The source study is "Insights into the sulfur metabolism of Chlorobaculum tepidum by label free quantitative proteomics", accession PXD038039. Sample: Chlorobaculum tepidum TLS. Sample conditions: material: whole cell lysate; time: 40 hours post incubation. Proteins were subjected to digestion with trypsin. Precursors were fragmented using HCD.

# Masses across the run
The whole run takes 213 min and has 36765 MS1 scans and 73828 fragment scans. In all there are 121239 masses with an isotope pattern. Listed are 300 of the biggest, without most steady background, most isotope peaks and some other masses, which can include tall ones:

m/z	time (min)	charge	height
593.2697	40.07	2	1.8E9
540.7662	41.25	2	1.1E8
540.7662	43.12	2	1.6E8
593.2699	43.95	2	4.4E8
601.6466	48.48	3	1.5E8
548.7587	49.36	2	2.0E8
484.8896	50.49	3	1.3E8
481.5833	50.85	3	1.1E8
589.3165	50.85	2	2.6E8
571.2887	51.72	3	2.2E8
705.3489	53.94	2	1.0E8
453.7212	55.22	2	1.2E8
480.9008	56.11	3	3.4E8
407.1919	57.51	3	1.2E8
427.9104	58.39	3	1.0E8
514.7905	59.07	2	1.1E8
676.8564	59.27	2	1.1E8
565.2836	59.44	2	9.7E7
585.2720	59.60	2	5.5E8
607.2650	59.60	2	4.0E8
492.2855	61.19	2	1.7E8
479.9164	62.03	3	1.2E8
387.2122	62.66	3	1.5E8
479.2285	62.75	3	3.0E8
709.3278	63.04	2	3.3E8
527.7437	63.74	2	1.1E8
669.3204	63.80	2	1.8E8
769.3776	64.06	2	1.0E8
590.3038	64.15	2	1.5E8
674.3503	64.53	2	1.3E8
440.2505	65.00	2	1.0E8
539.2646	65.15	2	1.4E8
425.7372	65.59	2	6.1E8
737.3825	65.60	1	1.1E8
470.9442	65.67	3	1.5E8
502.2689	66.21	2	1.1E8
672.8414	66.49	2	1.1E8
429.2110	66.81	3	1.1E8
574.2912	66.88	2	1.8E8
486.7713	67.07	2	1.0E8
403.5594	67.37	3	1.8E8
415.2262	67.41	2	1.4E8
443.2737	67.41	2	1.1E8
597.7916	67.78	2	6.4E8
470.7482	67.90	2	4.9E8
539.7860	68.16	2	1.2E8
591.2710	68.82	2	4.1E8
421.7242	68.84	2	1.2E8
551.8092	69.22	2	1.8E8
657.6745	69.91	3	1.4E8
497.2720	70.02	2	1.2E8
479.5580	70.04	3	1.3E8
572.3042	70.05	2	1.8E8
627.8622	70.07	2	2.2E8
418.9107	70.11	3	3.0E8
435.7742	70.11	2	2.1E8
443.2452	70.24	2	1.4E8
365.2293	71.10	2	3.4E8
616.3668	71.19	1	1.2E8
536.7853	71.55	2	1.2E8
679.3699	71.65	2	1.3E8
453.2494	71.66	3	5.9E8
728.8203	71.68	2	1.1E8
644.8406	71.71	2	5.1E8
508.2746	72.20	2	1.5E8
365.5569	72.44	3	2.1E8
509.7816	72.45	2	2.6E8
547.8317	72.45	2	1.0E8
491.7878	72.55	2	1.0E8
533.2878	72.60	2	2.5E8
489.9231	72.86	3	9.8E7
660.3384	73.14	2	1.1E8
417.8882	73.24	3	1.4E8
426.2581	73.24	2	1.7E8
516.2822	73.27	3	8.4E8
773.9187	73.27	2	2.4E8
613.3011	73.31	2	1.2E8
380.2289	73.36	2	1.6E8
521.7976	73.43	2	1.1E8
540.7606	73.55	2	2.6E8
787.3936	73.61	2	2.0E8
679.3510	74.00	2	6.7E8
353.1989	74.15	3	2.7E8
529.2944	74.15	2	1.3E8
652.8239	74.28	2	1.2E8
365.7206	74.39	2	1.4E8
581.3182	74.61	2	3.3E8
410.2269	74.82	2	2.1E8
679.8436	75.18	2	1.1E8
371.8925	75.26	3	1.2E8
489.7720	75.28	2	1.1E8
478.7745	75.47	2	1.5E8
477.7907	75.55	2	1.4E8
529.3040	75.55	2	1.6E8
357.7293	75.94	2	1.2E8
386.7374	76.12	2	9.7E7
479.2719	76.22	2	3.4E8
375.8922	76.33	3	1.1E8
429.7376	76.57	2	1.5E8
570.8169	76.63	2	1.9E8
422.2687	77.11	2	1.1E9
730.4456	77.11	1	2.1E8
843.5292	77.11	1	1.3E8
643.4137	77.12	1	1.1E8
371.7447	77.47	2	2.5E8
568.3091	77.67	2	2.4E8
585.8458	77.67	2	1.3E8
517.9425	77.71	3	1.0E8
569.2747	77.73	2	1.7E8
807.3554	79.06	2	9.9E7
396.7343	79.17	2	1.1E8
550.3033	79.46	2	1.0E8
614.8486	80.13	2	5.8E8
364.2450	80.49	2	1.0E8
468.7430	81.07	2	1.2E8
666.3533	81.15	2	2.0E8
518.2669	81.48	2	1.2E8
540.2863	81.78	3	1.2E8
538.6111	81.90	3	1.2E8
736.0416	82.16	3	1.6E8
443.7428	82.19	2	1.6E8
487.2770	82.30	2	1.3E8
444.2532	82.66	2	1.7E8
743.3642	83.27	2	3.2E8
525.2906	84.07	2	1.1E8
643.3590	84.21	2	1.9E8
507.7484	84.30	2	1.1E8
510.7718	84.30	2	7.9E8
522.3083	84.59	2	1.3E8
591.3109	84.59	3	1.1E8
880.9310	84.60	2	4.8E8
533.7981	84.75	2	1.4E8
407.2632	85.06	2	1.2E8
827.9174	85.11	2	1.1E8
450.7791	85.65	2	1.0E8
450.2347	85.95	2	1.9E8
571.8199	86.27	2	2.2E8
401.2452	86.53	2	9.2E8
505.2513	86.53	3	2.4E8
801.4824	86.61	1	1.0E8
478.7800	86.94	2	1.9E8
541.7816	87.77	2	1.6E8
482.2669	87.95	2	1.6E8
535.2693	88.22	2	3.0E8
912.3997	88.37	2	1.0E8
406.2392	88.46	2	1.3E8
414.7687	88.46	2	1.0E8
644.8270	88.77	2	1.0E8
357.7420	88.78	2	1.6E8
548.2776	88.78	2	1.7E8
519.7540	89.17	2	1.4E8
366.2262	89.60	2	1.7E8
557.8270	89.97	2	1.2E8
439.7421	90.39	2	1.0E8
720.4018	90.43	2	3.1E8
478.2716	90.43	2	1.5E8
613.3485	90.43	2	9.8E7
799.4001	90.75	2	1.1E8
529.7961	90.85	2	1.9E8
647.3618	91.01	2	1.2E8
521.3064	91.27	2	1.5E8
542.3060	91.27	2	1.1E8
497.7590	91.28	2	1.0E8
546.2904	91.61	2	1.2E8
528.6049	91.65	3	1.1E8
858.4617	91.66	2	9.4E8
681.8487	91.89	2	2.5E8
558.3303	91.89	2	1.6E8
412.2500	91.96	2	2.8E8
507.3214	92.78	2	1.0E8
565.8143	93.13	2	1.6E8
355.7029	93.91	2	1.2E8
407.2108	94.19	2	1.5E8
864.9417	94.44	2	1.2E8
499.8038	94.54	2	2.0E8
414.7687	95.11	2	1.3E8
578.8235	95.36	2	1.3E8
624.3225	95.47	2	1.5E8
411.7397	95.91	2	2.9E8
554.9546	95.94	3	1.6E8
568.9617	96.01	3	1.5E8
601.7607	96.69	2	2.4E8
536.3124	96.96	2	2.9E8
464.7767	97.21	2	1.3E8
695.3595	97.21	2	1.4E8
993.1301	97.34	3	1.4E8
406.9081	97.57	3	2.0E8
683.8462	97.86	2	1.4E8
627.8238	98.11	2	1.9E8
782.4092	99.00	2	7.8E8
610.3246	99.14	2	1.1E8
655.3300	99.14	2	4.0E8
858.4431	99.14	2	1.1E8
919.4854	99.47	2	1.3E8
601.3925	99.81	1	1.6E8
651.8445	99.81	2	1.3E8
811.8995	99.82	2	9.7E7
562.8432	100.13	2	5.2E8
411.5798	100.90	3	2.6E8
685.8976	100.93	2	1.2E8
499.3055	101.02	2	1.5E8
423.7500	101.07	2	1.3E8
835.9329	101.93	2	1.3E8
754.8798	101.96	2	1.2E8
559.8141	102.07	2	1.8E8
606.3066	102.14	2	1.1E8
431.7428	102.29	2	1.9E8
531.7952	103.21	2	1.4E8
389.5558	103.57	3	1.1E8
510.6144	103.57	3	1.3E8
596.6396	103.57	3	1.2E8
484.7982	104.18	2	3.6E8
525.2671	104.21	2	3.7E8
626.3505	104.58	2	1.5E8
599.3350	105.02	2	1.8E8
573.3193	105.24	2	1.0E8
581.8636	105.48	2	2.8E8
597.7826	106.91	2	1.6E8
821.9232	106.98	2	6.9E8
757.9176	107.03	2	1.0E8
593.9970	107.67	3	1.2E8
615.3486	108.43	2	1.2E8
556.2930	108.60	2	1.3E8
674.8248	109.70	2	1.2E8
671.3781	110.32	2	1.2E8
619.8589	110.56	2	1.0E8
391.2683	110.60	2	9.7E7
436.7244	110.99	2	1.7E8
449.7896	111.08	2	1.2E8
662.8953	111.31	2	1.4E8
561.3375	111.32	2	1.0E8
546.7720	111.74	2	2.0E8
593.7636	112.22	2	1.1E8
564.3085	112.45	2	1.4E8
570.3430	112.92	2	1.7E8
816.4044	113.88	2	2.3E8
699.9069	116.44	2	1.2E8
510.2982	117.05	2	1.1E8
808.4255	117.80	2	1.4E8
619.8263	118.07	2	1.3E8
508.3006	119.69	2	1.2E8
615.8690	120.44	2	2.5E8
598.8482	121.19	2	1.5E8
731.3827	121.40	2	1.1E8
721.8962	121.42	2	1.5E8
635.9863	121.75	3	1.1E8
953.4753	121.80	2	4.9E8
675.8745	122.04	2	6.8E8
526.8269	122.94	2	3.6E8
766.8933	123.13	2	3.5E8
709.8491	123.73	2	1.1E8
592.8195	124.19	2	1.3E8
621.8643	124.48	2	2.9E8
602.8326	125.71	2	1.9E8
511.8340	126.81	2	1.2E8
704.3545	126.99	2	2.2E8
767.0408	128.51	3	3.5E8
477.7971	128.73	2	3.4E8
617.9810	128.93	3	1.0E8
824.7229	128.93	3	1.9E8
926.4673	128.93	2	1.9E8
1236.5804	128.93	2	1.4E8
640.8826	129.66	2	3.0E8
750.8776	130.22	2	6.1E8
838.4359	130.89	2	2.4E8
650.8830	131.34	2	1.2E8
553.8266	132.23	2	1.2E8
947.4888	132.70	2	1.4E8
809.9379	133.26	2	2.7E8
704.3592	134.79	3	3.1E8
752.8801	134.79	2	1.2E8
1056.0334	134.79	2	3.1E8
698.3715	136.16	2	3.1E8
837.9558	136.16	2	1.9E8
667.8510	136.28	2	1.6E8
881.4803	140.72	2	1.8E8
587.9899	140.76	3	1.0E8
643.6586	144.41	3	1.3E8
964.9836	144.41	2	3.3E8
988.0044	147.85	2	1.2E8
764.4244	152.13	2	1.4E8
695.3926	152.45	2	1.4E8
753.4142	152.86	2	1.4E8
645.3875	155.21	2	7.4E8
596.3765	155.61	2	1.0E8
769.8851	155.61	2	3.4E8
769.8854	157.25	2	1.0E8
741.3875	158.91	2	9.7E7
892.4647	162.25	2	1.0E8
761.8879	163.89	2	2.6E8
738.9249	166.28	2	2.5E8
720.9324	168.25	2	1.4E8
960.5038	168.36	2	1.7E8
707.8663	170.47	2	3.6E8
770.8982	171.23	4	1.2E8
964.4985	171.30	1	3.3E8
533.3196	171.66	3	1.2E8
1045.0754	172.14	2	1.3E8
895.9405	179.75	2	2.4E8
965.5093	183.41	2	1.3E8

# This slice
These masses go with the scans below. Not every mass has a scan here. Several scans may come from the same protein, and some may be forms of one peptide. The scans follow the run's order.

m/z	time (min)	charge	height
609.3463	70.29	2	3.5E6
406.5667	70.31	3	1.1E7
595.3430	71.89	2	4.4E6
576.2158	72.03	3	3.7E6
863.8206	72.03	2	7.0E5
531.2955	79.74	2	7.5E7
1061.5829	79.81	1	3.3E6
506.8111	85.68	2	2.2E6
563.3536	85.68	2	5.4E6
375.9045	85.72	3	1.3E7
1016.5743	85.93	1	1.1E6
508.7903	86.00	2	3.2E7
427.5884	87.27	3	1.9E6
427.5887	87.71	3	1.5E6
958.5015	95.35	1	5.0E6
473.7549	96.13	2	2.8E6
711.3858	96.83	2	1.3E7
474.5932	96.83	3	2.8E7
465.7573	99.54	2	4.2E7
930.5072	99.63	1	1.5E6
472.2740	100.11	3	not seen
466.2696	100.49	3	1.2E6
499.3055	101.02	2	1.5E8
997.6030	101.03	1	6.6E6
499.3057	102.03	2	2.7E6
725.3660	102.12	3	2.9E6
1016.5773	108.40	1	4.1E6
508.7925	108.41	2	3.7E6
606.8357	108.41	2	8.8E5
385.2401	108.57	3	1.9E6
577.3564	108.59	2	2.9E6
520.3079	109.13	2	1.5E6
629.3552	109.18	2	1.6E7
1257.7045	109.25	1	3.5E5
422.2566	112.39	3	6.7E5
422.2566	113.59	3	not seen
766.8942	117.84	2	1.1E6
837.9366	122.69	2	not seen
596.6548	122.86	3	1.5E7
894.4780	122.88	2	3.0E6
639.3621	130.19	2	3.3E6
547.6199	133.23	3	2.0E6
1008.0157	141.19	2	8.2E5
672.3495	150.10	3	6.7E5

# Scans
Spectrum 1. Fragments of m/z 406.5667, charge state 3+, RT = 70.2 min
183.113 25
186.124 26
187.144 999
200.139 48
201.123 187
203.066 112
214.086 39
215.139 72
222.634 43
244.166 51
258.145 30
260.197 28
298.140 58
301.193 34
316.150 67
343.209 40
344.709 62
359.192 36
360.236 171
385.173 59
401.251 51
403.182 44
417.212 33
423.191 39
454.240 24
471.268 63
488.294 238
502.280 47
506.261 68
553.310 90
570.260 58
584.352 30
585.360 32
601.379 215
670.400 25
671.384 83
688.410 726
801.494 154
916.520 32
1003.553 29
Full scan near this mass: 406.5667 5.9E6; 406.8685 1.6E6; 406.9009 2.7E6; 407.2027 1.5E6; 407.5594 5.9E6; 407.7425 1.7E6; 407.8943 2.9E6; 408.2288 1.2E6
Fragment assignments:
  360.24 y3
  488.29 y4
  601.38 y5
  301.19 y5++
  688.41 y6
  344.71 y6++
  801.49 y7
  401.25 y7++
  916.52 y8
  1003.55 y9
  502.28 y9++
  215.14 b2
  343.21 y3-NH3
  471.27 y4-NH3
  584.35 y5-NH3
  670.40 y6-H2O
  671.38 y6-NH3
  187.14 a2
  183.11 int(LS-H2O)
  186.12 int(GK)
  201.12 int(LS)
  203.07 int(SD)
  298.14 int(LSD-H2O)
  316.15 int(LSD)
  403.18 int(SDIS)
Call: TLSDISLQGKR
Certainty: almost certain, 99%
From: Phosphoglycerate kinase (pgk, Q8KAE1)

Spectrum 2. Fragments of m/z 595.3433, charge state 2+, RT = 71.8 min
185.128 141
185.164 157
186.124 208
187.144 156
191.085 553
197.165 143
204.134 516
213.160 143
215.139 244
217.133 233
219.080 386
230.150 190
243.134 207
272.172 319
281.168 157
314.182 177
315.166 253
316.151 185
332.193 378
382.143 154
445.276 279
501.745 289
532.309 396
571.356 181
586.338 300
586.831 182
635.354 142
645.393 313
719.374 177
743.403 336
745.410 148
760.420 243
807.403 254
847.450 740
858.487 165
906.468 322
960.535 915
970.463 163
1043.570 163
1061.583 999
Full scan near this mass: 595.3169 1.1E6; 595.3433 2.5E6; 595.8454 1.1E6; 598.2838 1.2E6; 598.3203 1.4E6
Fragment assignments:
  204.13 y2
  332.19 y3
  445.28 y4
  532.31 y5
  645.39 y6
  760.42 y7
  847.45 y8
  960.54 y9
  1061.58 y10
  230.15 b2
  745.41 b7
  858.49 b8
  1043.57 b10
  186.12 y2-H2O
  314.18 y3-H2O
  315.17 y3-NH3
  586.34 precursor-H2O++
  586.83 precursor-NH3++
  187.14 int(TL-CO)
  215.14 int(TL)
  316.15 int(LSD)
Call: KTLSDISLQGK
Certainty: almost certain, 99%
From: Phosphoglycerate kinase (pgk, Q8KAE1)

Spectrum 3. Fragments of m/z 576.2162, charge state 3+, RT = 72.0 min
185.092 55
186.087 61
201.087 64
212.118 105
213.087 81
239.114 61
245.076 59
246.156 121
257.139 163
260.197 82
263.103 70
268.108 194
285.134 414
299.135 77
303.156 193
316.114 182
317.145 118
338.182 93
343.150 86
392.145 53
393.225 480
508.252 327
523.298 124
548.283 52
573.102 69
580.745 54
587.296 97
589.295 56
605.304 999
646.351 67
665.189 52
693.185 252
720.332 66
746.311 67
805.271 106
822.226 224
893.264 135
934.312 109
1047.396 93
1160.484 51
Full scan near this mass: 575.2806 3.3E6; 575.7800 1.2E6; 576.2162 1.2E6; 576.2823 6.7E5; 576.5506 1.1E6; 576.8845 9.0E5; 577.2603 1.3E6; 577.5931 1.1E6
Fragment assignments:
  246.16 y2
  393.23 y3
  508.25 y4
  605.30 y5
  303.16 y5++
  720.33 y6
  285.13 b2
  693.19 b5
  822.23 b6
  893.26 b7
  587.30 y5-H2O
  257.14 a2
  665.19 a5
  185.09 int(DP-CO)
  186.09 int(AN)
  201.09 int(EA)
  213.09 int(DP)
  263.10 int(DF)
Call: FHPEEEANDPDFAR with an iron(III) ion in place of three protons (+52.911 Da); the site is not settled
Certainty: highly likely, 90%
From: Phosphoglycerate kinase (pgk, Q8KAE1)

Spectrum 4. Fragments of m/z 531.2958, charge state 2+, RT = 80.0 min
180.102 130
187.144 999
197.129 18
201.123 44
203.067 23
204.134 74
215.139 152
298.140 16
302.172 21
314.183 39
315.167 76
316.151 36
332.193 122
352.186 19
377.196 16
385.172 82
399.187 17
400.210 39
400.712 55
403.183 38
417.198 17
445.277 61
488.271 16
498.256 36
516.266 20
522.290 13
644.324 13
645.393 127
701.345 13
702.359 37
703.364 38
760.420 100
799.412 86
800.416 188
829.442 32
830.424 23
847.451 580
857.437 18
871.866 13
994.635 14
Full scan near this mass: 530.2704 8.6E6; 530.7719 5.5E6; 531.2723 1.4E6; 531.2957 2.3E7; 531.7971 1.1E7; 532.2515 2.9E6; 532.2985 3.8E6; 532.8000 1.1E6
Against scan 2, the neutral mass is about 128.10 Da lighter. The peaks in common include scan 2's y2, y3, y4, y6, y7 and y8.
Fragment assignments:
  204.13 y2
  332.19 y3
  445.28 y4
  645.39 y6
  760.42 y7
  847.45 y8
  215.14 b2
  302.17 b3
  417.20 b4
  314.18 y3-H2O
  315.17 y3-NH3
  829.44 y8-H2O
  830.42 y8-NH3
  197.13 b2-H2O
  399.19 b4-H2O
  187.14 a2
  522.29 precursor-H2O++
  201.12 int(LS)
  203.07 int(SD)
  298.14 int(LSD-H2O)
  316.15 int(LSD)
  403.18 int(SDIS)
Call: TLSDISLQGK
Certainty: almost certain, 99%
From: Phosphoglycerate kinase (pgk, Q8KAE1)

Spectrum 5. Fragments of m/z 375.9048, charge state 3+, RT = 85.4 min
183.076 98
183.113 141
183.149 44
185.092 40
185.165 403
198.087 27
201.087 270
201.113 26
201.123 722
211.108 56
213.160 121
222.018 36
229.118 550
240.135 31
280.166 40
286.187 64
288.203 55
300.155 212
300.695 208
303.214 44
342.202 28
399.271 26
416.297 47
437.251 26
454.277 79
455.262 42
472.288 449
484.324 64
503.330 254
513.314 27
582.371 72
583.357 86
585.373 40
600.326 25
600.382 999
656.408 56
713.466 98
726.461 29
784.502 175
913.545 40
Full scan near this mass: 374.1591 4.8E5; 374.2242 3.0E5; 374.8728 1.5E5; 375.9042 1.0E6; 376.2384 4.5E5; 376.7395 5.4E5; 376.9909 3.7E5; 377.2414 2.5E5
Fragment assignments:
  303.21 y2
  416.30 y3
  503.33 y4
  600.38 y5
  300.70 y5++
  713.47 y6
  784.50 y7
  913.55 y8
  213.16 b2
  342.20 b3
  286.19 y2-NH3
  399.27 y3-NH3
  582.37 y5-H2O
  583.36 y5-NH3
  185.17 a2
  183.08 int(EA-H2O)
  183.11 int(SI-H2O)
  185.09 int(PS)
  201.09 int(EA)
  201.12 int(SI)
  211.11 int(VE-H2O)
  229.12 int(VE)
  300.16 int(VEA)
  454.28 int(PSIR)
Call: IVEALPSIRK
Certainty: almost certain, 99%
From: Phosphoglycerate kinase (pgk, Q8KAE1)

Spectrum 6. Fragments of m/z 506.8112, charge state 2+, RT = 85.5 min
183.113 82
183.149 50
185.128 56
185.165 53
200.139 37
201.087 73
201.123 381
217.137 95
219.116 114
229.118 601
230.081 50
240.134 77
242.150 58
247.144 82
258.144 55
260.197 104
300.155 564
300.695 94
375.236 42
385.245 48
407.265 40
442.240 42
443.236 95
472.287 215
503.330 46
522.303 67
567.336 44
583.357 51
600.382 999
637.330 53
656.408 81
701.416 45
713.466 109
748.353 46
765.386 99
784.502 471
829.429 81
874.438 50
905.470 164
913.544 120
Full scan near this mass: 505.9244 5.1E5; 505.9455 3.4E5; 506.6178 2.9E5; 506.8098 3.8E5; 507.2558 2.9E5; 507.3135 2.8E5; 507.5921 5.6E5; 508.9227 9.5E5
Compared with scan 5, this peptide measures about 113.08 Da lighter. Shared peaks include scan 5's y4, y5, y5++, y6, y7 and y8. Moved by the same mass: scan 5's b3 to 229.12 (b2 here).
Fragment assignments:
  503.33 y4
  600.38 y5
  300.70 y5++
  713.47 y6
  784.50 y7
  913.54 y8
  229.12 b2
  300.16 b3
  583.36 y5-NH3
  201.12 a2
  185.13 int(AL)
  201.09 int(EA)
Call: VEALPSIRK
Certainty: almost certain, 99%
From: Phosphoglycerate kinase (pgk, Q8KAE1)

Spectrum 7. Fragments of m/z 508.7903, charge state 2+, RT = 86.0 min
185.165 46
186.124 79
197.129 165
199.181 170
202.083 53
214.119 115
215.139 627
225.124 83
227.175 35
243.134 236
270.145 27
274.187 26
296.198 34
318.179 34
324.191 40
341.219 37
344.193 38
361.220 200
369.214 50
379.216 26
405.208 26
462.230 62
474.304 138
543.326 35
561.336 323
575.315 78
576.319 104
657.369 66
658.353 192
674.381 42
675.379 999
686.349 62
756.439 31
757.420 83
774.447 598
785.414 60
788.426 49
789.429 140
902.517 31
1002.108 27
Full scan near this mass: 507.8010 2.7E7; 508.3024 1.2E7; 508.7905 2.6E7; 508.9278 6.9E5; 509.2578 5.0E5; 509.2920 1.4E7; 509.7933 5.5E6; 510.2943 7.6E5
Fragment assignments:
  274.19 y2
  361.22 y3
  474.30 y4
  561.34 y5
  675.38 y6
  774.45 y7
  243.13 b2
  344.19 y3-NH3
  543.33 y5-H2O
  657.37 y6-H2O
  658.35 y6-NH3
  756.44 y7-H2O
  757.42 y7-NH3
  379.22 y7-NH3++
  225.12 b2-H2O
  324.19 b3-H2O
  215.14 a2
  186.12 int(VN-CO)
  202.08 int(NS)
  214.12 int(VN)
Call: ELVNSLSVR
Certainty: almost certain, 99%
From: ATP synthase subunit delta (atpH, Q8KGF0)
Another precursor seems to contribute: IINVLGSNGK [z=2] - b2 227.18, y3 318.18, b3 341.22, y4 405.21, y5 462.23, y6 575.32, y7 674.38, y8 788.43

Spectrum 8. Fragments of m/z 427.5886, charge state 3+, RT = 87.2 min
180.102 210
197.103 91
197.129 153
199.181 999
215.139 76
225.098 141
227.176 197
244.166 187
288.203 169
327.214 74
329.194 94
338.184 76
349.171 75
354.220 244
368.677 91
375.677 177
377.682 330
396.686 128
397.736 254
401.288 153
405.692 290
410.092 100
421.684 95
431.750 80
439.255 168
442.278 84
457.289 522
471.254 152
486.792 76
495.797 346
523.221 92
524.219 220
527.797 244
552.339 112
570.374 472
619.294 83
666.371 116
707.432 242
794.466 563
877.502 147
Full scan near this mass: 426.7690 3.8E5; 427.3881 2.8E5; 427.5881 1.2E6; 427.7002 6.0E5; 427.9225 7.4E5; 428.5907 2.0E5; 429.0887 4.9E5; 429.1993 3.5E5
Fragment assignments:
  244.17 y2
  457.29 y4
  570.37 y5
  707.43 y6
  354.22 y6++
  794.47 y7
  397.74 y7++
  471.25 y8++
  527.80 y9++
  227.18 b2
  877.50 y8-CH4SO
  439.26 y8-CH4SO++
  495.80 y9-CH4SO++
  199.18 a2
  197.10 int(SH-CO)
  225.10 int(SH)
  327.21 int(LGR)
  338.18 int(SHL)
Call: LILM[Oxidation]SHLGRPK
Certainty: almost certain, 99%
From: Phosphoglycerate kinase (pgk, Q8KAE1)

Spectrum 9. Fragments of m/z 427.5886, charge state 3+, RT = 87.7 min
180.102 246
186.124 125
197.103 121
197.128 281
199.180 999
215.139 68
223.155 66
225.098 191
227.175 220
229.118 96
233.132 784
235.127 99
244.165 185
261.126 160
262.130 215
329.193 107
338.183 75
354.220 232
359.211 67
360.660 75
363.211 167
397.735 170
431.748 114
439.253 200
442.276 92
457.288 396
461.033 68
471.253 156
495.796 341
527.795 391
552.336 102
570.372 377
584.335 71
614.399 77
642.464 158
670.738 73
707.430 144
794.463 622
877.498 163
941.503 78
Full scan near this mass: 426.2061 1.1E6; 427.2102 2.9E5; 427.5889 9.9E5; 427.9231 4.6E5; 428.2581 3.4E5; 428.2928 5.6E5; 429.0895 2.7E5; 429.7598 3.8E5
The same precursor as scan 8. The peaks in common include scan 8's y4, y5, y6, y6++, y7, y7++, y8++ and y9++.
Fragment assignments:
  244.17 y2
  457.29 y4
  570.37 y5
  707.43 y6
  354.22 y6++
  794.46 y7
  397.74 y7++
  941.50 y8
  471.25 y8++
  527.80 y9++
  584.34 y10++
  227.18 b2
  877.50 y8-CH4SO
  439.25 y8-CH4SO++
  495.80 y9-CH4SO++
  552.34 y10-CH4SO++
  199.18 a2
  197.10 int(SH-CO)
  225.10 int(SH)
  233.13 int(LM[Oxidation]-CO)
  261.13 int(LM[Oxidation])
  338.18 int(SHL)
Call: LILM[Oxidation]SHLGRPK
Certainty: almost certain, 99%
From: Phosphoglycerate kinase (pgk, Q8KAE1)

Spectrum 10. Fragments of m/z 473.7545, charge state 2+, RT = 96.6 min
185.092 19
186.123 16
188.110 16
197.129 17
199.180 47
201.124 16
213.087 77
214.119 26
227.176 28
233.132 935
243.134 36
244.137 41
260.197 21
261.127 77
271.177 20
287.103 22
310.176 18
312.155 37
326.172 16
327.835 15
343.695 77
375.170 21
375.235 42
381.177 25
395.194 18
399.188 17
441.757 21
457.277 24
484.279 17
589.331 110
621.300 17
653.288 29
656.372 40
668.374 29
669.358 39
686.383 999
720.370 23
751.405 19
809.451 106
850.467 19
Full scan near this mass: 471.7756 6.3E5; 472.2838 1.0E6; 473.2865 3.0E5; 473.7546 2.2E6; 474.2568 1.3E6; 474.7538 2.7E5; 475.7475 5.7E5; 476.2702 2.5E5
Fragment assignments:
  375.24 y3
  589.33 y5
  686.38 y6
  343.70 y6++
  261.13 b2
  271.18 y2-NH3
  457.28 y4-NH3
  668.37 y6-H2O
  669.36 y6-NH3
  197.13 b2-CH4SO
  233.13 a2
  441.76 precursor-CH4SO++
  185.09 int(PD-CO)
  201.12 int(SL)
  213.09 int(PD)
  312.16 int(PDV)
  326.17 int(IPD)
  399.19 int(PDVS)
Call: M[Oxidation]IPDVSLR
Certainty: highly likely, 90%
From: Sulfur oxidation protein SoxY (soxY, Q8KDM9)

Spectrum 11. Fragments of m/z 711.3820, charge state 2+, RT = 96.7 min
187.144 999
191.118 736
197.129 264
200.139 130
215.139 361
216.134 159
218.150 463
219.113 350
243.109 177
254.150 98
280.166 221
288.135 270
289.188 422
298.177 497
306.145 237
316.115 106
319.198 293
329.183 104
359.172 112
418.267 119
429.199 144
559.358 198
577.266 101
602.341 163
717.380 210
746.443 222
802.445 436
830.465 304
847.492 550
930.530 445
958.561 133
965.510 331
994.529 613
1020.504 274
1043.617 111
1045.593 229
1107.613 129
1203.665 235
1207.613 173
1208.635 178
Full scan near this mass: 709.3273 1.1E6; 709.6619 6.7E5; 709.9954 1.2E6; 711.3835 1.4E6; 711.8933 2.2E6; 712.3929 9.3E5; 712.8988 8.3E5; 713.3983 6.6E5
Fragment assignments:
  218.15 y2
  289.19 y3
  717.38 y7
  830.47 y8
  958.56 y9
  1045.59 y10
  1203.67 y12
  219.11 b2
  306.15 b3
  1020.50 b10
  200.14 y2-H2O
  288.14 b3-H2O
  359.17 b4-H2O
  191.12 a2
  316.12 int(DEA)
  429.20 int(LDEA)
Call: AFSASKLDEAIAAK
Certainty: almost certain, 99%
From: Sulfur oxidation protein SoxY (soxY, Q8KDM9)
Another precursor seems to contribute: ITTIM[Oxidation]TTNLVTAK [z=2] - b2 215.14, y3 319.20, y4 418.27, y7 746.44, y8 847.49, y9 994.53, y10 1107.61

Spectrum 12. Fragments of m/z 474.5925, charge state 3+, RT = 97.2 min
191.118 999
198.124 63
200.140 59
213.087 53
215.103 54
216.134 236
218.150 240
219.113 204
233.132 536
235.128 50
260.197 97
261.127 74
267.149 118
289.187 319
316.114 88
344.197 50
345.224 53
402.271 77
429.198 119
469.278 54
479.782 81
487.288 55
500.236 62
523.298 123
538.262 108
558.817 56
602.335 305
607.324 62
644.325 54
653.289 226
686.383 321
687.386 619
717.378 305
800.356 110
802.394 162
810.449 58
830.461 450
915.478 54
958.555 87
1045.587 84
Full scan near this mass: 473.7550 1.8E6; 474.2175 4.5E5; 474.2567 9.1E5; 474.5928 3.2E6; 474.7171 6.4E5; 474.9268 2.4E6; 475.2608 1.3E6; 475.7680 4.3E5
The same neutral mass as scan 11, at another charge. The peaks in common include that scan's b2, y2, y3, y7, y8, y9 and y10.
Fragment assignments:
  218.15 y2
  289.19 y3
  402.27 y4
  717.38 y7
  830.46 y8
  958.56 y9
  479.78 y9++
  1045.59 y10
  523.30 y10++
  558.82 y11++
  602.34 y12++
  219.11 b2
  200.14 y2-H2O
  687.39 b7-H2O
  344.20 b7-H2O++
  191.12 a2
  198.12 int(SK-H2O)
  216.13 int(SK)
  316.11 int(DEA)
  429.20 int(LDEA)
Call: AFSASKLDEAIAAK
Certainty: almost certain, 99%
From: Sulfur oxidation protein SoxY (soxY, Q8KDM9)

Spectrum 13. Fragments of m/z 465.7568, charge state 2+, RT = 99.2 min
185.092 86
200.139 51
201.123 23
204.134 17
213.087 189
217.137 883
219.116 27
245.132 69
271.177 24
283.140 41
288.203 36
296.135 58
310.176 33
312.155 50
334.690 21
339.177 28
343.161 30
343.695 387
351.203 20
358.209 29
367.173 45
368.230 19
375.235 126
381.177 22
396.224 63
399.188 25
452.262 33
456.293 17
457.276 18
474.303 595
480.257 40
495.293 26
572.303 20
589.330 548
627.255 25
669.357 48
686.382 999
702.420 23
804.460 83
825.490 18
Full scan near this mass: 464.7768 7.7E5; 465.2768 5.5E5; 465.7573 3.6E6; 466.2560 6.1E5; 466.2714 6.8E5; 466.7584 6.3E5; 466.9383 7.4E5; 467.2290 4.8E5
Relative to scan 10, this peptide measures about 16.00 Da lighter. Recurring here: scan 10's y3, y5, y6 and y6++. Shifted by that mass: scan 10's b2 to 245.13.
Fragment assignments:
  288.20 y2
  375.24 y3
  474.30 y4
  589.33 y5
  686.38 y6
  343.70 y6++
  245.13 b2
  271.18 y2-NH3
  358.21 y3-NH3
  456.29 y4-H2O
  457.28 y4-NH3
  572.30 y5-NH3
  669.36 y6-NH3
  334.69 y6-H2O++
  217.14 a2
  185.09 int(PD-CO)
  201.12 int(SL)
  213.09 int(PD)
  312.16 int(PDV)
  399.19 int(PDVS)
Call: MIPDVSLR
Certainty: almost certain, 99%
From: Sulfur oxidation protein SoxY (soxY, Q8KDM9)

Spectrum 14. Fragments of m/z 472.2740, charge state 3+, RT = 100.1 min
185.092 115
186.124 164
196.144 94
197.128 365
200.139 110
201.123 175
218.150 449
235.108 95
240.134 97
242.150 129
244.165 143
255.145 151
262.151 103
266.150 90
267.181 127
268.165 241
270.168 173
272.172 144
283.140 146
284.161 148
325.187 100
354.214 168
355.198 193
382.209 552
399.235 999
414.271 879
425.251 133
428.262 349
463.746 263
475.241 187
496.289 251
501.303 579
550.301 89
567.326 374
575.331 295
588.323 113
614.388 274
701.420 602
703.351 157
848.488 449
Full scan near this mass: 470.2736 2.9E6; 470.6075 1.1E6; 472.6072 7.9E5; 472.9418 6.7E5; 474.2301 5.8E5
Fragment assignments:
  218.15 y2
  414.27 y4
  501.30 y5
  614.39 y6
  701.42 y7
  848.49 y8
  186.12 b2
  399.24 b4
  496.29 b5
  567.33 b6
  200.14 y2-H2O
  201.12 y2-NH3
  242.15 y5-H2O++
  267.18 b3-H2O
  268.17 b3-NH3
  382.21 b4-NH3
  240.13 b5-NH3++
  550.30 b6-NH3
  185.09 int(SP)
  197.13 int(PV)
  235.11 int(FS)
  266.15 int(SPV-H2O)
  283.14 int(NPA)
  284.16 int(SPV)
  355.20 int(SPVA)
Call: GKVNPAFSLSPVAK
Certainty: almost certain, 99%
From: Phosphoglycerate kinase (pgk, Q8KAE1)

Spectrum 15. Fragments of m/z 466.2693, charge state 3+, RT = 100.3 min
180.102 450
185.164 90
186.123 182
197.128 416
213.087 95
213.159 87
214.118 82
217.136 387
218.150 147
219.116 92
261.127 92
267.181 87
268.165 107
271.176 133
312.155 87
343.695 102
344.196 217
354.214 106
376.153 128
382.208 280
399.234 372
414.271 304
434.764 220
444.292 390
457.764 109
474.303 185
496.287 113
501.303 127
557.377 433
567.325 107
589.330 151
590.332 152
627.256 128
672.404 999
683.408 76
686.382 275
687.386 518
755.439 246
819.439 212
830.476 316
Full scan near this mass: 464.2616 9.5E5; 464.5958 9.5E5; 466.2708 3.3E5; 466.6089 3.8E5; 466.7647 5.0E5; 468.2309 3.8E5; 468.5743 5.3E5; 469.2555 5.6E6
Relative to scan 14, the neutral mass is about 18.01 Da lighter. Recurring here: that scan's b2, b4, b5, b6, y2, y4 and y5. Moved by the same mass: that scan's y7 to 683.41, y8 to 830.48.
Fragment assignments:
  218.15 y2
  414.27 y4
  501.30 y5
  683.41 y7
  830.48 y8
  186.12 b2
  399.23 b4
  496.29 b5
  567.33 b6
  590.33 b12++
  267.18 b3-H2O
  268.17 b3-NH3
  382.21 b4-NH3
Call: GKVNPAFS[Dehydrated]LSPVAK
Certainty: highly likely, 85%
Other possibilities: anything else - less likely, 15%
From: Phosphoglycerate kinase (pgk, Q8KAE1)

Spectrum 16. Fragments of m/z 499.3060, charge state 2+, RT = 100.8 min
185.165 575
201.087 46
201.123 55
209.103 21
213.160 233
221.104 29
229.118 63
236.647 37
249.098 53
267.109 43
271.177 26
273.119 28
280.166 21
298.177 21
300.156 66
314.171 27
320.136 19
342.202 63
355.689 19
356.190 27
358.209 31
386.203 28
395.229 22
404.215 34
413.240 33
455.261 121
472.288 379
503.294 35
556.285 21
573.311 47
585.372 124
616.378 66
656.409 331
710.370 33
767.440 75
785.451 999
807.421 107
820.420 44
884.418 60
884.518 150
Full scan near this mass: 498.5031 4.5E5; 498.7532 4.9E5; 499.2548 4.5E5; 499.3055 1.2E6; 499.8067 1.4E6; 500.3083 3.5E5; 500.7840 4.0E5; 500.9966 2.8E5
Relative to scan 5, this peptide measures about 128.10 Da lighter. Shared peaks include scan 5's b2 and b3. Shifted by that mass, divided by the ion's charge: scan 5's y5 to 472.29 (y4 here), y5++ to 236.65 (y4++ here), y6 to 585.37 (y5 here), y7 to 656.41 (y6 here), y8 to 785.45 (y7 here).
Fragment assignments:
  472.29 y4
  236.65 y4++
  585.37 y5
  656.41 y6
  785.45 y7
  884.52 y8
  213.16 b2
  342.20 b3
  413.24 b4
  271.18 y2-NH3
  358.21 y3-NH3
  455.26 y4-NH3
  767.44 y7-H2O
  395.23 b4-H2O
  185.17 a2
  201.09 int(EA)
  201.12 int(SI)
  229.12 int(VE)
  280.17 int(LPS-H2O)
  298.18 int(LPS)
  300.16 int(VEA)
  314.17 int(EAL)
Call: IVEALPSIR
Certainty: almost certain, 99%
From: Phosphoglycerate kinase (pgk, Q8KAE1)

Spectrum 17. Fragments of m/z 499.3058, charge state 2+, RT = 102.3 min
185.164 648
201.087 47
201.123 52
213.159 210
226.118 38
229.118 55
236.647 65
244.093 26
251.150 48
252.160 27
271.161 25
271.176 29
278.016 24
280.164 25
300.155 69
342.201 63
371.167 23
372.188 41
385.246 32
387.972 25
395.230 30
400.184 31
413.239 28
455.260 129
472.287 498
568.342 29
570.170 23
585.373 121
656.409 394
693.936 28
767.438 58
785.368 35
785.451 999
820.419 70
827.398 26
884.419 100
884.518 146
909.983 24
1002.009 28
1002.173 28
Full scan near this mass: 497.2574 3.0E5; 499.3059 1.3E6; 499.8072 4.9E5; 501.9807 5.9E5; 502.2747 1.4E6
The same precursor as scan 16, but 2 min later. The peaks in common include scan 16's b3, b4, y4, y4++, y5, y6, y7 and y8.
Fragment assignments:
  472.29 y4
  236.65 y4++
  585.37 y5
  656.41 y6
  785.45 y7
  884.52 y8
  213.16 b2
  342.20 b3
  413.24 b4
  271.18 y2-NH3
  455.26 y4-NH3
  568.34 y5-NH3
  767.44 y7-H2O
  395.23 b4-H2O
  185.16 a2
  385.25 a4
  201.09 int(EA)
  201.12 int(SI)
  229.12 int(VE)
  300.16 int(VEA)
Call: IVEALPSIR
Certainty: almost certain, 99%
From: Phosphoglycerate kinase (pgk, Q8KAE1)

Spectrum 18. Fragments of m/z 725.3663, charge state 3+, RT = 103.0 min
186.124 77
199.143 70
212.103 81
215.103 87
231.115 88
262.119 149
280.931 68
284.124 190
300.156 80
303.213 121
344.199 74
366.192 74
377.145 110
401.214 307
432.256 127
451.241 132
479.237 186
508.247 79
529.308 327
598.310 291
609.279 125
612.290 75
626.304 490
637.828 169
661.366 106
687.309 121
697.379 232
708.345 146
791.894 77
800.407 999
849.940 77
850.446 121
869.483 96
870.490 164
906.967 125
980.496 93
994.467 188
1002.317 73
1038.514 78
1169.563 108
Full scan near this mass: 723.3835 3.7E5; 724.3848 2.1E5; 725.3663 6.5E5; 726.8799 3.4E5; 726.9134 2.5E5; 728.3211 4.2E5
Fragment assignments:
  303.21 y2
  432.26 y3
  637.83 y10++
  800.41 y13++
  849.94 y14++
  906.97 y15++
  980.50 y16++
  215.10 b2
  791.89 y13-NH3++
  377.15 int(DFN)
  850.45 y14++ 13C
Call: VDFNVPLDQDRNITDEKR
Certainty: highly likely, 90%
From: Phosphoglycerate kinase (pgk, Q8KAE1)

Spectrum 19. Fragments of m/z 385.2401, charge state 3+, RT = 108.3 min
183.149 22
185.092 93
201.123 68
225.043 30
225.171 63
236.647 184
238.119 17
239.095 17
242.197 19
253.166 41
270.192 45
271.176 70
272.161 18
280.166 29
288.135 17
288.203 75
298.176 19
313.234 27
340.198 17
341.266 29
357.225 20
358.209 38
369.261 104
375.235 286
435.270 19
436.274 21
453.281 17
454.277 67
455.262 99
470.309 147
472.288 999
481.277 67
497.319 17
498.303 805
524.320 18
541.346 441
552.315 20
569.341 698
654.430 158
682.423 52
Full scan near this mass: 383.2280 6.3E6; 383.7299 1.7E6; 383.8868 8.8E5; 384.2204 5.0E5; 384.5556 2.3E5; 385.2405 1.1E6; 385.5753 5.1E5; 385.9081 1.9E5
Against scan 16, this peptide measures about 156.10 Da heavier. Shared peaks include scan 16's y4 and y4++. Moved by the same mass: scan 16's b2 to 369.26 (b3 here), b3 to 498.30 (b4 here), b4 to 569.34 (b5 here).
Fragment assignments:
  288.20 y2
  375.24 y3
  472.29 y4
  236.65 y4++
  270.19 b2
  369.26 b3
  498.30 b4
  569.34 b5
  682.42 b6
  271.18 y2-NH3
  357.23 y3-H2O
  358.21 y3-NH3
  454.28 y4-H2O
  455.26 y4-NH3
  253.17 b2-NH3
  481.28 b4-NH3
  552.32 b5-NH3
  242.20 a2
  341.27 a3
  470.31 a4
  541.35 a5
  654.43 a6
  185.09 int(PS)
  201.12 int(SI)
  280.17 int(LPS-H2O)
  298.18 int(LPS)
Call: RIVEALPSIR
Certainty: almost certain, 99%
From: Phosphoglycerate kinase (pgk, Q8KAE1)

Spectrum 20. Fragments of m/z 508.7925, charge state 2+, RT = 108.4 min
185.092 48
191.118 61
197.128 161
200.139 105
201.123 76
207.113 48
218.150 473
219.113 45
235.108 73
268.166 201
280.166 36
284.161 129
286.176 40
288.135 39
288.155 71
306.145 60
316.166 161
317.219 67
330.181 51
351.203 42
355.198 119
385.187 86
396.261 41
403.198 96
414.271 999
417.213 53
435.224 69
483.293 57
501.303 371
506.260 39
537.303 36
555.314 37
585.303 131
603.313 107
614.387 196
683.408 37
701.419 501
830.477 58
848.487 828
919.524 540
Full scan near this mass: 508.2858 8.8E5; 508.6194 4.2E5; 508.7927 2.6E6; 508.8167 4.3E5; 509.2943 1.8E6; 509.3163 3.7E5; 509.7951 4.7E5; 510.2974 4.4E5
Compared with scan 14, this peptide measures about 398.23 Da lighter. Recurring here: that scan's y2, y4, y5, y6, y7 and y8.
Fragment assignments:
  218.15 y2
  317.22 y3
  414.27 y4
  501.30 y5
  614.39 y6
  701.42 y7
  848.49 y8
  919.52 y9
  316.17 b3
  403.20 b4
  603.31 b6
  200.14 y2-H2O
  201.12 y2-NH3
  396.26 y4-H2O
  483.29 y5-H2O
  683.41 y7-H2O
  830.48 y8-H2O
  385.19 b4-H2O
  585.30 b6-H2O
  185.09 int(SP)
  191.12 int(AF-CO)
  197.13 int(PV)
  207.11 int(FS-CO)
  219.11 int(AF)
  235.11 int(FS)
  268.17 int(PVA)
  284.16 int(SPV)
  288.14 int(AFS-H2O)
  288.16 int(SLS)
  306.15 int(AFS)
  355.20 int(SPVA)
  435.22 int(FSLS)
Call: PAFSLSPVAK
Certainty: almost certain, 99%
From: Phosphoglycerate kinase (pgk, Q8KAE1)

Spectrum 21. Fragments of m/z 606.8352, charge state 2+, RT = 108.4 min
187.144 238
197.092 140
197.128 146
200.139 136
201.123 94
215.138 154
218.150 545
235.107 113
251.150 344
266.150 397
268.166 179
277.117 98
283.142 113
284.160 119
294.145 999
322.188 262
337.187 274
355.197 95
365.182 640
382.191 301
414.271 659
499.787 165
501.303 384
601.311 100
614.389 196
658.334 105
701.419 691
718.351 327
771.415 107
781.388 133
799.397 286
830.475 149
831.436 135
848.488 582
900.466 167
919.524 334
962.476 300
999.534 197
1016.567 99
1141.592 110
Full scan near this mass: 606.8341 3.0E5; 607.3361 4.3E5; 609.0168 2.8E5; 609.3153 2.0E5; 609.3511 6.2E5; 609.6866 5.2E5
Compared with scan 20, this peptide measures about 196.09 Da heavier. The two peak together, so the shorter may have broken off the longer in the ion source. The peaks in common include scan 20's y2, y4, y5, y6, y7, y8 and y9. Moved by the same mass: that scan's b6 to 799.40 (b8 here).
Fragment assignments:
  218.15 y2
  414.27 y4
  501.30 y5
  614.39 y6
  701.42 y7
  848.49 y8
  919.52 y9
  1016.57 y10
  197.09 b2
  294.15 b3
  365.18 b4
  799.40 b8
  200.14 y2-H2O
  201.12 y2-NH3
  830.48 y8-H2O
  499.79 y10-H2O++
  277.12 b3-NH3
  781.39 b8-H2O
  266.15 a3
  337.19 a4
  197.13 int(PV)
  235.11 int(FS)
  268.17 int(PVA)
  284.16 int(SPV)
  355.20 int(SPVA)
Call: VN[Ammonia-loss]PAFSLSPVAK
Certainty: more likely than not, 75%
Other possibilities: anything else - less likely, 25%
From: Phosphoglycerate kinase (pgk, Q8KAE1), if the peptide is right

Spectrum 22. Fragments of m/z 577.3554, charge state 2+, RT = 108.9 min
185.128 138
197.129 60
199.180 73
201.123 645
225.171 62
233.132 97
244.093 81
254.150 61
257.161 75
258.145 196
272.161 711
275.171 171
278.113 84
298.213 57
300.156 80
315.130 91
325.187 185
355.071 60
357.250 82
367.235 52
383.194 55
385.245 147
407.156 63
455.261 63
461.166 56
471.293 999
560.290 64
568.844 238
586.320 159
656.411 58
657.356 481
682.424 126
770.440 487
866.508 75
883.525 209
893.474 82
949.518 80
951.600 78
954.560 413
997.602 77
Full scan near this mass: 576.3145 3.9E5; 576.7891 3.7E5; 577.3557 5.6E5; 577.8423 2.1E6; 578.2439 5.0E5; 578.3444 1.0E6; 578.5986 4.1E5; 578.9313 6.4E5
Fragment assignments:
  656.41 y6
  997.60 y9
  682.42 b6
  866.51 b8
  455.26 y4-NH3
  568.84 precursor-NH3++
Call: RIVEALPSIR
Certainty: highly likely, 90%
From: Phosphoglycerate kinase (pgk, Q8KAE1)
Another precursor seems to contribute: SIALIADPVQK [z=2] - b2 201.12, b3 272.16, y2 275.17, b4 385.25, y4 471.29, y5 586.32, y6 657.36, y7 770.44, y8 883.53, y9 954.56

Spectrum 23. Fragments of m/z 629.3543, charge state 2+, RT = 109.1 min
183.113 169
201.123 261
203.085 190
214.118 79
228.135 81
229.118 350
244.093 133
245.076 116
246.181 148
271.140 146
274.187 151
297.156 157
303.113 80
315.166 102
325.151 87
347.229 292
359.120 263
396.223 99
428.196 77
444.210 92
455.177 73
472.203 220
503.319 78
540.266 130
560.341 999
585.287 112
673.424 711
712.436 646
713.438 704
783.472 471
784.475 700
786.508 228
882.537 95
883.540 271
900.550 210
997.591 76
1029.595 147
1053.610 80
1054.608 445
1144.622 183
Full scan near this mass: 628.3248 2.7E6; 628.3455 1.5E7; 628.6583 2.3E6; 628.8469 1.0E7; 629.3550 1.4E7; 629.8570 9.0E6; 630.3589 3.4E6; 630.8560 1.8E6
Fragment assignments:
  246.18 y2
  347.23 y3
  503.32 y5
  560.34 y6
  673.42 y7
  786.51 y8
  900.55 y9
  1029.60 y10
  1144.62 y11
  229.12 b2
  472.20 b4
  585.29 b5
  882.54 y9-H2O
  455.18 b4-NH3
  201.12 a2
  444.21 a4
  214.12 int(GGV)
  228.14 int(NL)
  244.09 int(EN)
  245.08 int(DE)
  315.17 int(GGVT)
  359.12 int(DEN)
Call: LDENLIGGVTVK
Certainty: almost certain, 99%
From: ATP synthase subunit delta (atpH, Q8KGF0)

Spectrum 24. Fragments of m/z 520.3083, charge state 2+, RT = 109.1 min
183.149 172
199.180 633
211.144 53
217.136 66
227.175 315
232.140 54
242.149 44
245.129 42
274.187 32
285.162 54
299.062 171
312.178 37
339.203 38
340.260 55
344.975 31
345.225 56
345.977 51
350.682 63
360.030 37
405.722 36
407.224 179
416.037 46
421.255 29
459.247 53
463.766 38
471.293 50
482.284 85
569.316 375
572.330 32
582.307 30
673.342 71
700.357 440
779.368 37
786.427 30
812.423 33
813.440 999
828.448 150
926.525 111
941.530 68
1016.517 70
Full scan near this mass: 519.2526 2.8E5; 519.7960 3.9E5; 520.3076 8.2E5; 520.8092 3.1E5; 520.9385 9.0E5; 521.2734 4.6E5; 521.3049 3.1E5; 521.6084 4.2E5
Relative to scan 8, this peptide measures about 241.14 Da lighter. Shared peaks include that scan's b2. Shifted by that mass, divided by the ion's charge: that scan's y8++ to 350.68 (y6++ here), y9++ to 407.22 (y7++ here).
Fragment assignments:
  232.14 y2
  345.23 y3
  482.28 y4
  569.32 y5
  285.16 y5++
  700.36 y6
  350.68 y6++
  813.44 y7
  407.22 y7++
  926.53 y8
  463.77 y8++
  227.18 b2
  340.26 b3
  199.18 a2
Call: LILMSHLGR
Certainty: almost certain, 99%
From: Phosphoglycerate kinase (pgk, Q8KAE1)

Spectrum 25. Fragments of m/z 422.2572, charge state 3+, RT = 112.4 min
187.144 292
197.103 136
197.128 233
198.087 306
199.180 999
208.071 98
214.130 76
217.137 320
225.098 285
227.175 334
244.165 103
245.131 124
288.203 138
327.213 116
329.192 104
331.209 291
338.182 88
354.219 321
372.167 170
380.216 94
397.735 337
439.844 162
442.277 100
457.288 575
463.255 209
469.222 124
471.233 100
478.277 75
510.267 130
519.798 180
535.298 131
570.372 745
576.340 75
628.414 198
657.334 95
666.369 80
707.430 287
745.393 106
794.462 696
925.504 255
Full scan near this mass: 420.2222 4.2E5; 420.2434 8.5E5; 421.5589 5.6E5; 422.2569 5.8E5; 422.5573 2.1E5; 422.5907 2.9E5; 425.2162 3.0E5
Relative to scan 8, this peptide measures about 15.99 Da lighter. Recurring here: scan 8's b2, y2, y4, y5, y6, y6++, y7 and y7++. Moved by the same mass, divided by the ion's charge: scan 8's y8++ to 463.26, y9++ to 519.80.
Fragment assignments:
  244.17 y2
  457.29 y4
  570.37 y5
  707.43 y6
  354.22 y6++
  794.46 y7
  397.74 y7++
  925.50 y8
  463.26 y8++
  519.80 y9++
  576.34 y10++
  227.18 b2
  199.18 a2
  197.10 int(SH-CO)
  214.13 int(GR)
  217.14 int(LM-CO)
  225.10 int(SH)
  245.13 int(LM)
  327.21 int(LGR)
  338.18 int(SHL)
  469.22 int(LMSH)
Call: LILMSHLGRPK
Certainty: almost certain, 99%
From: Phosphoglycerate kinase (pgk, Q8KAE1)
Another precursor seems to contribute: SFHVVSAGFGVR [z=3] - y3 331.21, b3 372.17, b4 471.23, y4 478.28, y5 535.30, b6 657.33

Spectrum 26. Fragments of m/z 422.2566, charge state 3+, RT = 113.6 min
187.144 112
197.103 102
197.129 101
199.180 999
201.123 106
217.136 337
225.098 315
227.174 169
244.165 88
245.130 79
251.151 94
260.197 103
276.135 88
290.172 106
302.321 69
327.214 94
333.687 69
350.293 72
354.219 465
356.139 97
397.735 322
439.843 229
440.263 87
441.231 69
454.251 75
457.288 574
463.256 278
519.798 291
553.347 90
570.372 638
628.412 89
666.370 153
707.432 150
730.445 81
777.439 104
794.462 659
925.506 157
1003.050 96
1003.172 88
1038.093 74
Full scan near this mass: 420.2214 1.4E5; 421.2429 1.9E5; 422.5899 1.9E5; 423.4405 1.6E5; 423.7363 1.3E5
Same precursor as scan 25. The peaks in common include that scan's y5, y6, y6++, y7, y7++, y8, y8++ and y9++.
Fragment assignments:
  244.17 y2
  457.29 y4
  570.37 y5
  707.43 y6
  354.22 y6++
  794.46 y7
  397.74 y7++
  925.51 y8
  463.26 y8++
  519.80 y9++
  227.17 b2
  440.26 y4-NH3
  553.35 y5-NH3
  777.44 y7-NH3
  454.25 y8-H2O++
  199.18 a2
  197.10 int(SH-CO)
  217.14 int(LM-CO)
  225.10 int(SH)
  245.13 int(LM)
  251.15 int(HL)
  327.21 int(LGR)
  356.14 int(MSH)
Call: LILMSHLGRPK
Certainty: almost certain, 99%
From: Phosphoglycerate kinase (pgk, Q8KAE1)

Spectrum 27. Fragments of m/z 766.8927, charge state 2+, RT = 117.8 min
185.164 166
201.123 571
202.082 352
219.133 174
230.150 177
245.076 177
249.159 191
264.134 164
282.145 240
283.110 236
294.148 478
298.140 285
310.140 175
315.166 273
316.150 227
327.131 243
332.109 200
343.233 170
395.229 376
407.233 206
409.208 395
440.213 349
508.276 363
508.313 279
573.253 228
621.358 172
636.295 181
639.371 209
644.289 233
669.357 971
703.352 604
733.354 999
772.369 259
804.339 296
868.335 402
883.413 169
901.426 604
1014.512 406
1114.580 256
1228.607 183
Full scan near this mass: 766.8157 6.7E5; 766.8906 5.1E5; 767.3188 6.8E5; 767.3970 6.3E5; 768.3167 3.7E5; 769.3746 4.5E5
Fragment assignments:
  219.13 y2
  201.12 b2
  316.15 b3
  573.25 b5
  644.29 b6
  901.43 b8
  1014.51 b9
  298.14 b3-H2O
  883.41 b8-H2O
  315.17 int(NSL)
  332.11 int(SDE)
Call: LSDEQAKELVNSLS
Certainty: almost certain, 99%
From: ATP synthase subunit delta (atpH, Q8KGF0)

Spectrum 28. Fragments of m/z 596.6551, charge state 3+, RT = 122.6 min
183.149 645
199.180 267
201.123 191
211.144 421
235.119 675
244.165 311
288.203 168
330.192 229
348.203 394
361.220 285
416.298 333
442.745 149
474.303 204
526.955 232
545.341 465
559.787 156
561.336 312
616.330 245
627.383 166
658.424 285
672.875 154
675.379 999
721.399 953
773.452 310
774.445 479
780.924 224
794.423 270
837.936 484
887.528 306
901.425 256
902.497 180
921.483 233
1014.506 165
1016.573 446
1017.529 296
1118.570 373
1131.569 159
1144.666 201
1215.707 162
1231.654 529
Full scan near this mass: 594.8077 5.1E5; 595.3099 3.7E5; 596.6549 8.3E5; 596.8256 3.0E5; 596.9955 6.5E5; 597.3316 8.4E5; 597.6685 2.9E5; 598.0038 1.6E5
Relative to scan 27, this peptide measures about 255.17 Da heavier. Recurring here: that scan's b2, b8 and b9. Shifted by that mass: scan 27's y2 to 474.30 (y4 here).
Fragment assignments:
  361.22 y3
  474.30 y4
  561.34 y5
  675.38 y6
  774.45 y7
  887.53 y8
  1016.57 y9
  1144.67 y10
  1215.71 y11
  794.42 y14++
  837.94 y15++
  201.12 b2
  901.43 b8
  1014.51 b9
Call: LSDEQAKELVNSLSVR
Certainty: almost certain, 99%
From: ATP synthase subunit delta (atpH, Q8KGF0)

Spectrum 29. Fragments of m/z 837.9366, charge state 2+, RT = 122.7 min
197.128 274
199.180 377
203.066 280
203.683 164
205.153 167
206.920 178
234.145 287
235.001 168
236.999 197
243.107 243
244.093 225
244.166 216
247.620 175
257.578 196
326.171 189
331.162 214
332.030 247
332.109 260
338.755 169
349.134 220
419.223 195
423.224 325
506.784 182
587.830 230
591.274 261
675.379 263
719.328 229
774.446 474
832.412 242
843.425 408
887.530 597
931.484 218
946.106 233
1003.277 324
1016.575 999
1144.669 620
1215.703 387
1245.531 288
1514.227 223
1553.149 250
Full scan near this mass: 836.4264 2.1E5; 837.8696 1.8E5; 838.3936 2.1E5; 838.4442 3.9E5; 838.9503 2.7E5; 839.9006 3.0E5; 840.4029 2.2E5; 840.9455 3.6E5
Relative to scan 28, the neutral mass is about 113.08 Da lighter. The peaks in common include scan 28's y6, y7, y8, y9, y10 and y11.
Fragment assignments:
  675.38 y6
  774.45 y7
  887.53 y8
  1016.58 y9
  1144.67 y10
  1215.70 y11
  203.07 b2
  332.11 b3
Call: SDEQAKELVNSLSVR
Certainty: almost certain, 99%
From: ATP synthase subunit delta (atpH, Q8KGF0)

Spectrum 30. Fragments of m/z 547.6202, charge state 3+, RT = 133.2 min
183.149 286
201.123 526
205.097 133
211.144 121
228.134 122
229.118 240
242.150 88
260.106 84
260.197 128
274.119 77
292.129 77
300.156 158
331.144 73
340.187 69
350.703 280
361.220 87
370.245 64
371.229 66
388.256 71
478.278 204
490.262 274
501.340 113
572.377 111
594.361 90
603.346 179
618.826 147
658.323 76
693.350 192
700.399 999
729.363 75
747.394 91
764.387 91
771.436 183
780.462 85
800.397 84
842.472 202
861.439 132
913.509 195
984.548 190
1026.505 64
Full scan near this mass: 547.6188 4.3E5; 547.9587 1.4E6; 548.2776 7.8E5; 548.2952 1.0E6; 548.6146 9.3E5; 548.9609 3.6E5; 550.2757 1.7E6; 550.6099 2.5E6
Fragment assignments:
  260.20 y2
  388.26 y3
  501.34 y4
  572.38 y5
  1026.51 y9
  618.83 y11++
  747.39 y14++
  205.10 b2
  292.13 b3
  370.25 y3-H2O
  371.23 y3-NH3
  274.12 b3-H2O
Call: FGSLPIEDSTAIQIK plus a sodium ion in place of a proton (+21.982 Da), site not determined
Certainty: highly likely, 90%
From: Sulfur oxidation protein SoxY (soxY, Q8KDM9)

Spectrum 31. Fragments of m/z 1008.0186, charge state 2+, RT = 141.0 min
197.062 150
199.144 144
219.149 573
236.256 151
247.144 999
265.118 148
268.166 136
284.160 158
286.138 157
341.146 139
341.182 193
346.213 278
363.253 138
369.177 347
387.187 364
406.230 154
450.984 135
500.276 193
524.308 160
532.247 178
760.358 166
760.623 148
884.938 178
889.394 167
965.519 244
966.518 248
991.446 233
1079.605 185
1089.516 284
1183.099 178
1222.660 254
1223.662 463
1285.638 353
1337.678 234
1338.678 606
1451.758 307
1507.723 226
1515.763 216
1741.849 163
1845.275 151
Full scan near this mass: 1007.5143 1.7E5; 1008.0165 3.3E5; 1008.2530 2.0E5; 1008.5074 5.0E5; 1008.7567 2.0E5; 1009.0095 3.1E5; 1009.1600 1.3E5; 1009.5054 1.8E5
Fragment assignments:
  286.14 b3
  387.19 b4
  500.28 b5
  1337.68 b13
  965.52 y8-CH4SO
  1222.66 y11-CH4SO
  369.18 b4-H2O
  966.52 y8-CH4SO 13C
  1223.66 y11-CH4SO 13C
  1338.68 b13 13C
Call: IGDTIIDGSISHQLEM[Oxidation]LR picked at isotope +1
Certainty: less likely, 25%
Other possibilities: anything else - more likely than not, 75%
From: ATP synthase subunit delta (atpH, Q8KGF0), if the peptide is right

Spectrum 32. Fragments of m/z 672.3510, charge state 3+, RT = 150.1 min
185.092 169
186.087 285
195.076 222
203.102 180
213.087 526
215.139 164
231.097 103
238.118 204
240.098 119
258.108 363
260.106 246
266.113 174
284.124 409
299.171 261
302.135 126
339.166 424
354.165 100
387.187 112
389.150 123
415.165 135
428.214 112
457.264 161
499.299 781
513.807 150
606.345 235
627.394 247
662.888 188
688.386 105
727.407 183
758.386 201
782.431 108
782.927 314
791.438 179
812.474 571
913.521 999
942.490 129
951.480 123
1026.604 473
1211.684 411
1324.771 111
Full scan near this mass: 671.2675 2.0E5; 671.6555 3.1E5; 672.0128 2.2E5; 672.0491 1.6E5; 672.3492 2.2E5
Fragment assignments: no ion series assigned
Call: none found

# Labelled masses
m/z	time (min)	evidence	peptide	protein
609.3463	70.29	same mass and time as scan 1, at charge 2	TLSDISLQGKR	pgk
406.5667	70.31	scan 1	TLSDISLQGKR	pgk
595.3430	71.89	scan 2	KTLSDISLQGK	pgk
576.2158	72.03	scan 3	FHPEEEANDPDFAR + an iron(III) ion in place of three protons (+52.911 Da) (site open)	pgk
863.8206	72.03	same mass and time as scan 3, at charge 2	FHPEEEANDPDFAR + an iron(III) ion in place of three protons (+52.911 Da) (site open)	pgk
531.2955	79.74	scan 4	TLSDISLQGK	pgk
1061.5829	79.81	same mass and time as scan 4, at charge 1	TLSDISLQGK	pgk
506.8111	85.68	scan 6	VEALPSIRK	pgk
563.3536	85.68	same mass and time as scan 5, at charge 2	IVEALPSIRK	pgk
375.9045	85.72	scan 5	IVEALPSIRK	pgk
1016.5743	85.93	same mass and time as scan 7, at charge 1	ELVNSLSVR	atpH
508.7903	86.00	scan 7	ELVNSLSVR	atpH
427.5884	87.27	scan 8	LILM[Oxidation]SHLGRPK	pgk
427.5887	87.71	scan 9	LILM[Oxidation]SHLGRPK	pgk
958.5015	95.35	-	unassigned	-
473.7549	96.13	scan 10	M[Oxidation]IPDVSLR	soxY
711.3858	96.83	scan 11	AFSASKLDEAIAAK	soxY
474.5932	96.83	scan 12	AFSASKLDEAIAAK	soxY
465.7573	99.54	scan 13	MIPDVSLR	soxY
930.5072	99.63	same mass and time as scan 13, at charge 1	MIPDVSLR	soxY
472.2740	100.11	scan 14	GKVNPAFSLSPVAK	pgk
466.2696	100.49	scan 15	GKVNPAFS[Dehydrated]LSPVAK	pgk
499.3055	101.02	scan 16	IVEALPSIR	pgk
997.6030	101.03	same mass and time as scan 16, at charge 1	IVEALPSIR	pgk
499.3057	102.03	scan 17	IVEALPSIR	pgk
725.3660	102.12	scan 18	VDFNVPLDQDRNITDEKR	pgk
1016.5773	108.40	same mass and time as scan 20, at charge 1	PAFSLSPVAK	pgk
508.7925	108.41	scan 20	PAFSLSPVAK	pgk
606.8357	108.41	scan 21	VN[Ammonia-loss]PAFSLSPVAK (uncertain)	pgk, if the peptide is right
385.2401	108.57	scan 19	RIVEALPSIR	pgk
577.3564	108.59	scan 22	RIVEALPSIR	pgk
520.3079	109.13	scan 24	LILMSHLGR	pgk
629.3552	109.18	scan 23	LDENLIGGVTVK	atpH
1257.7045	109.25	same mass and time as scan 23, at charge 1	LDENLIGGVTVK	atpH
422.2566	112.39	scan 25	LILMSHLGRPK	pgk
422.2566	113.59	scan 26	LILMSHLGRPK	pgk
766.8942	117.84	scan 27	LSDEQAKELVNSLS	atpH
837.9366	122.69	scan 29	SDEQAKELVNSLSVR	atpH
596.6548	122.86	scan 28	LSDEQAKELVNSLSVR	atpH
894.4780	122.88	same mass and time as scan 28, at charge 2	LSDEQAKELVNSLSVR	atpH
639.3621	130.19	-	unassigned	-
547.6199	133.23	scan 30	FGSLPIEDSTAIQIK and a sodium ion in place of a proton (+21.982 Da), position not fixed by the fragments	soxY
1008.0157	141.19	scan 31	IGDTIIDGSISHQLEM[Oxidation]LR picked at isotope +1 (only a guess)	atpH, if the peptide is right
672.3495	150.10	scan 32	unassigned	-

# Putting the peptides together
- Scans 1, 2, 3, 4, 5, 6, 8, 9, 14, 15, 16, 17, 18, 19, 20, 22, 24, 25 and 26: 13 peptides of Phosphoglycerate kinase (pgk, Q8KAE1). These scans cover residues 4-15, 20-47, 55-79 and 120-133 of its 397 residues. Scan 21 may belong here too.
- Scans 7, 23, 27, 28 and 29: 5 peptides of ATP synthase subunit delta (atpH, Q8KGF0). These scans cover residues 118-133 and 144-155 of its 181 residues. Scan 31 may belong here too.
- Scans 10, 11, 12, 13 and 30: 3 peptides of Sulfur oxidation protein SoxY (soxY, Q8KDM9). These scans cover residues 37-65 and 111-118 of its 153 residues.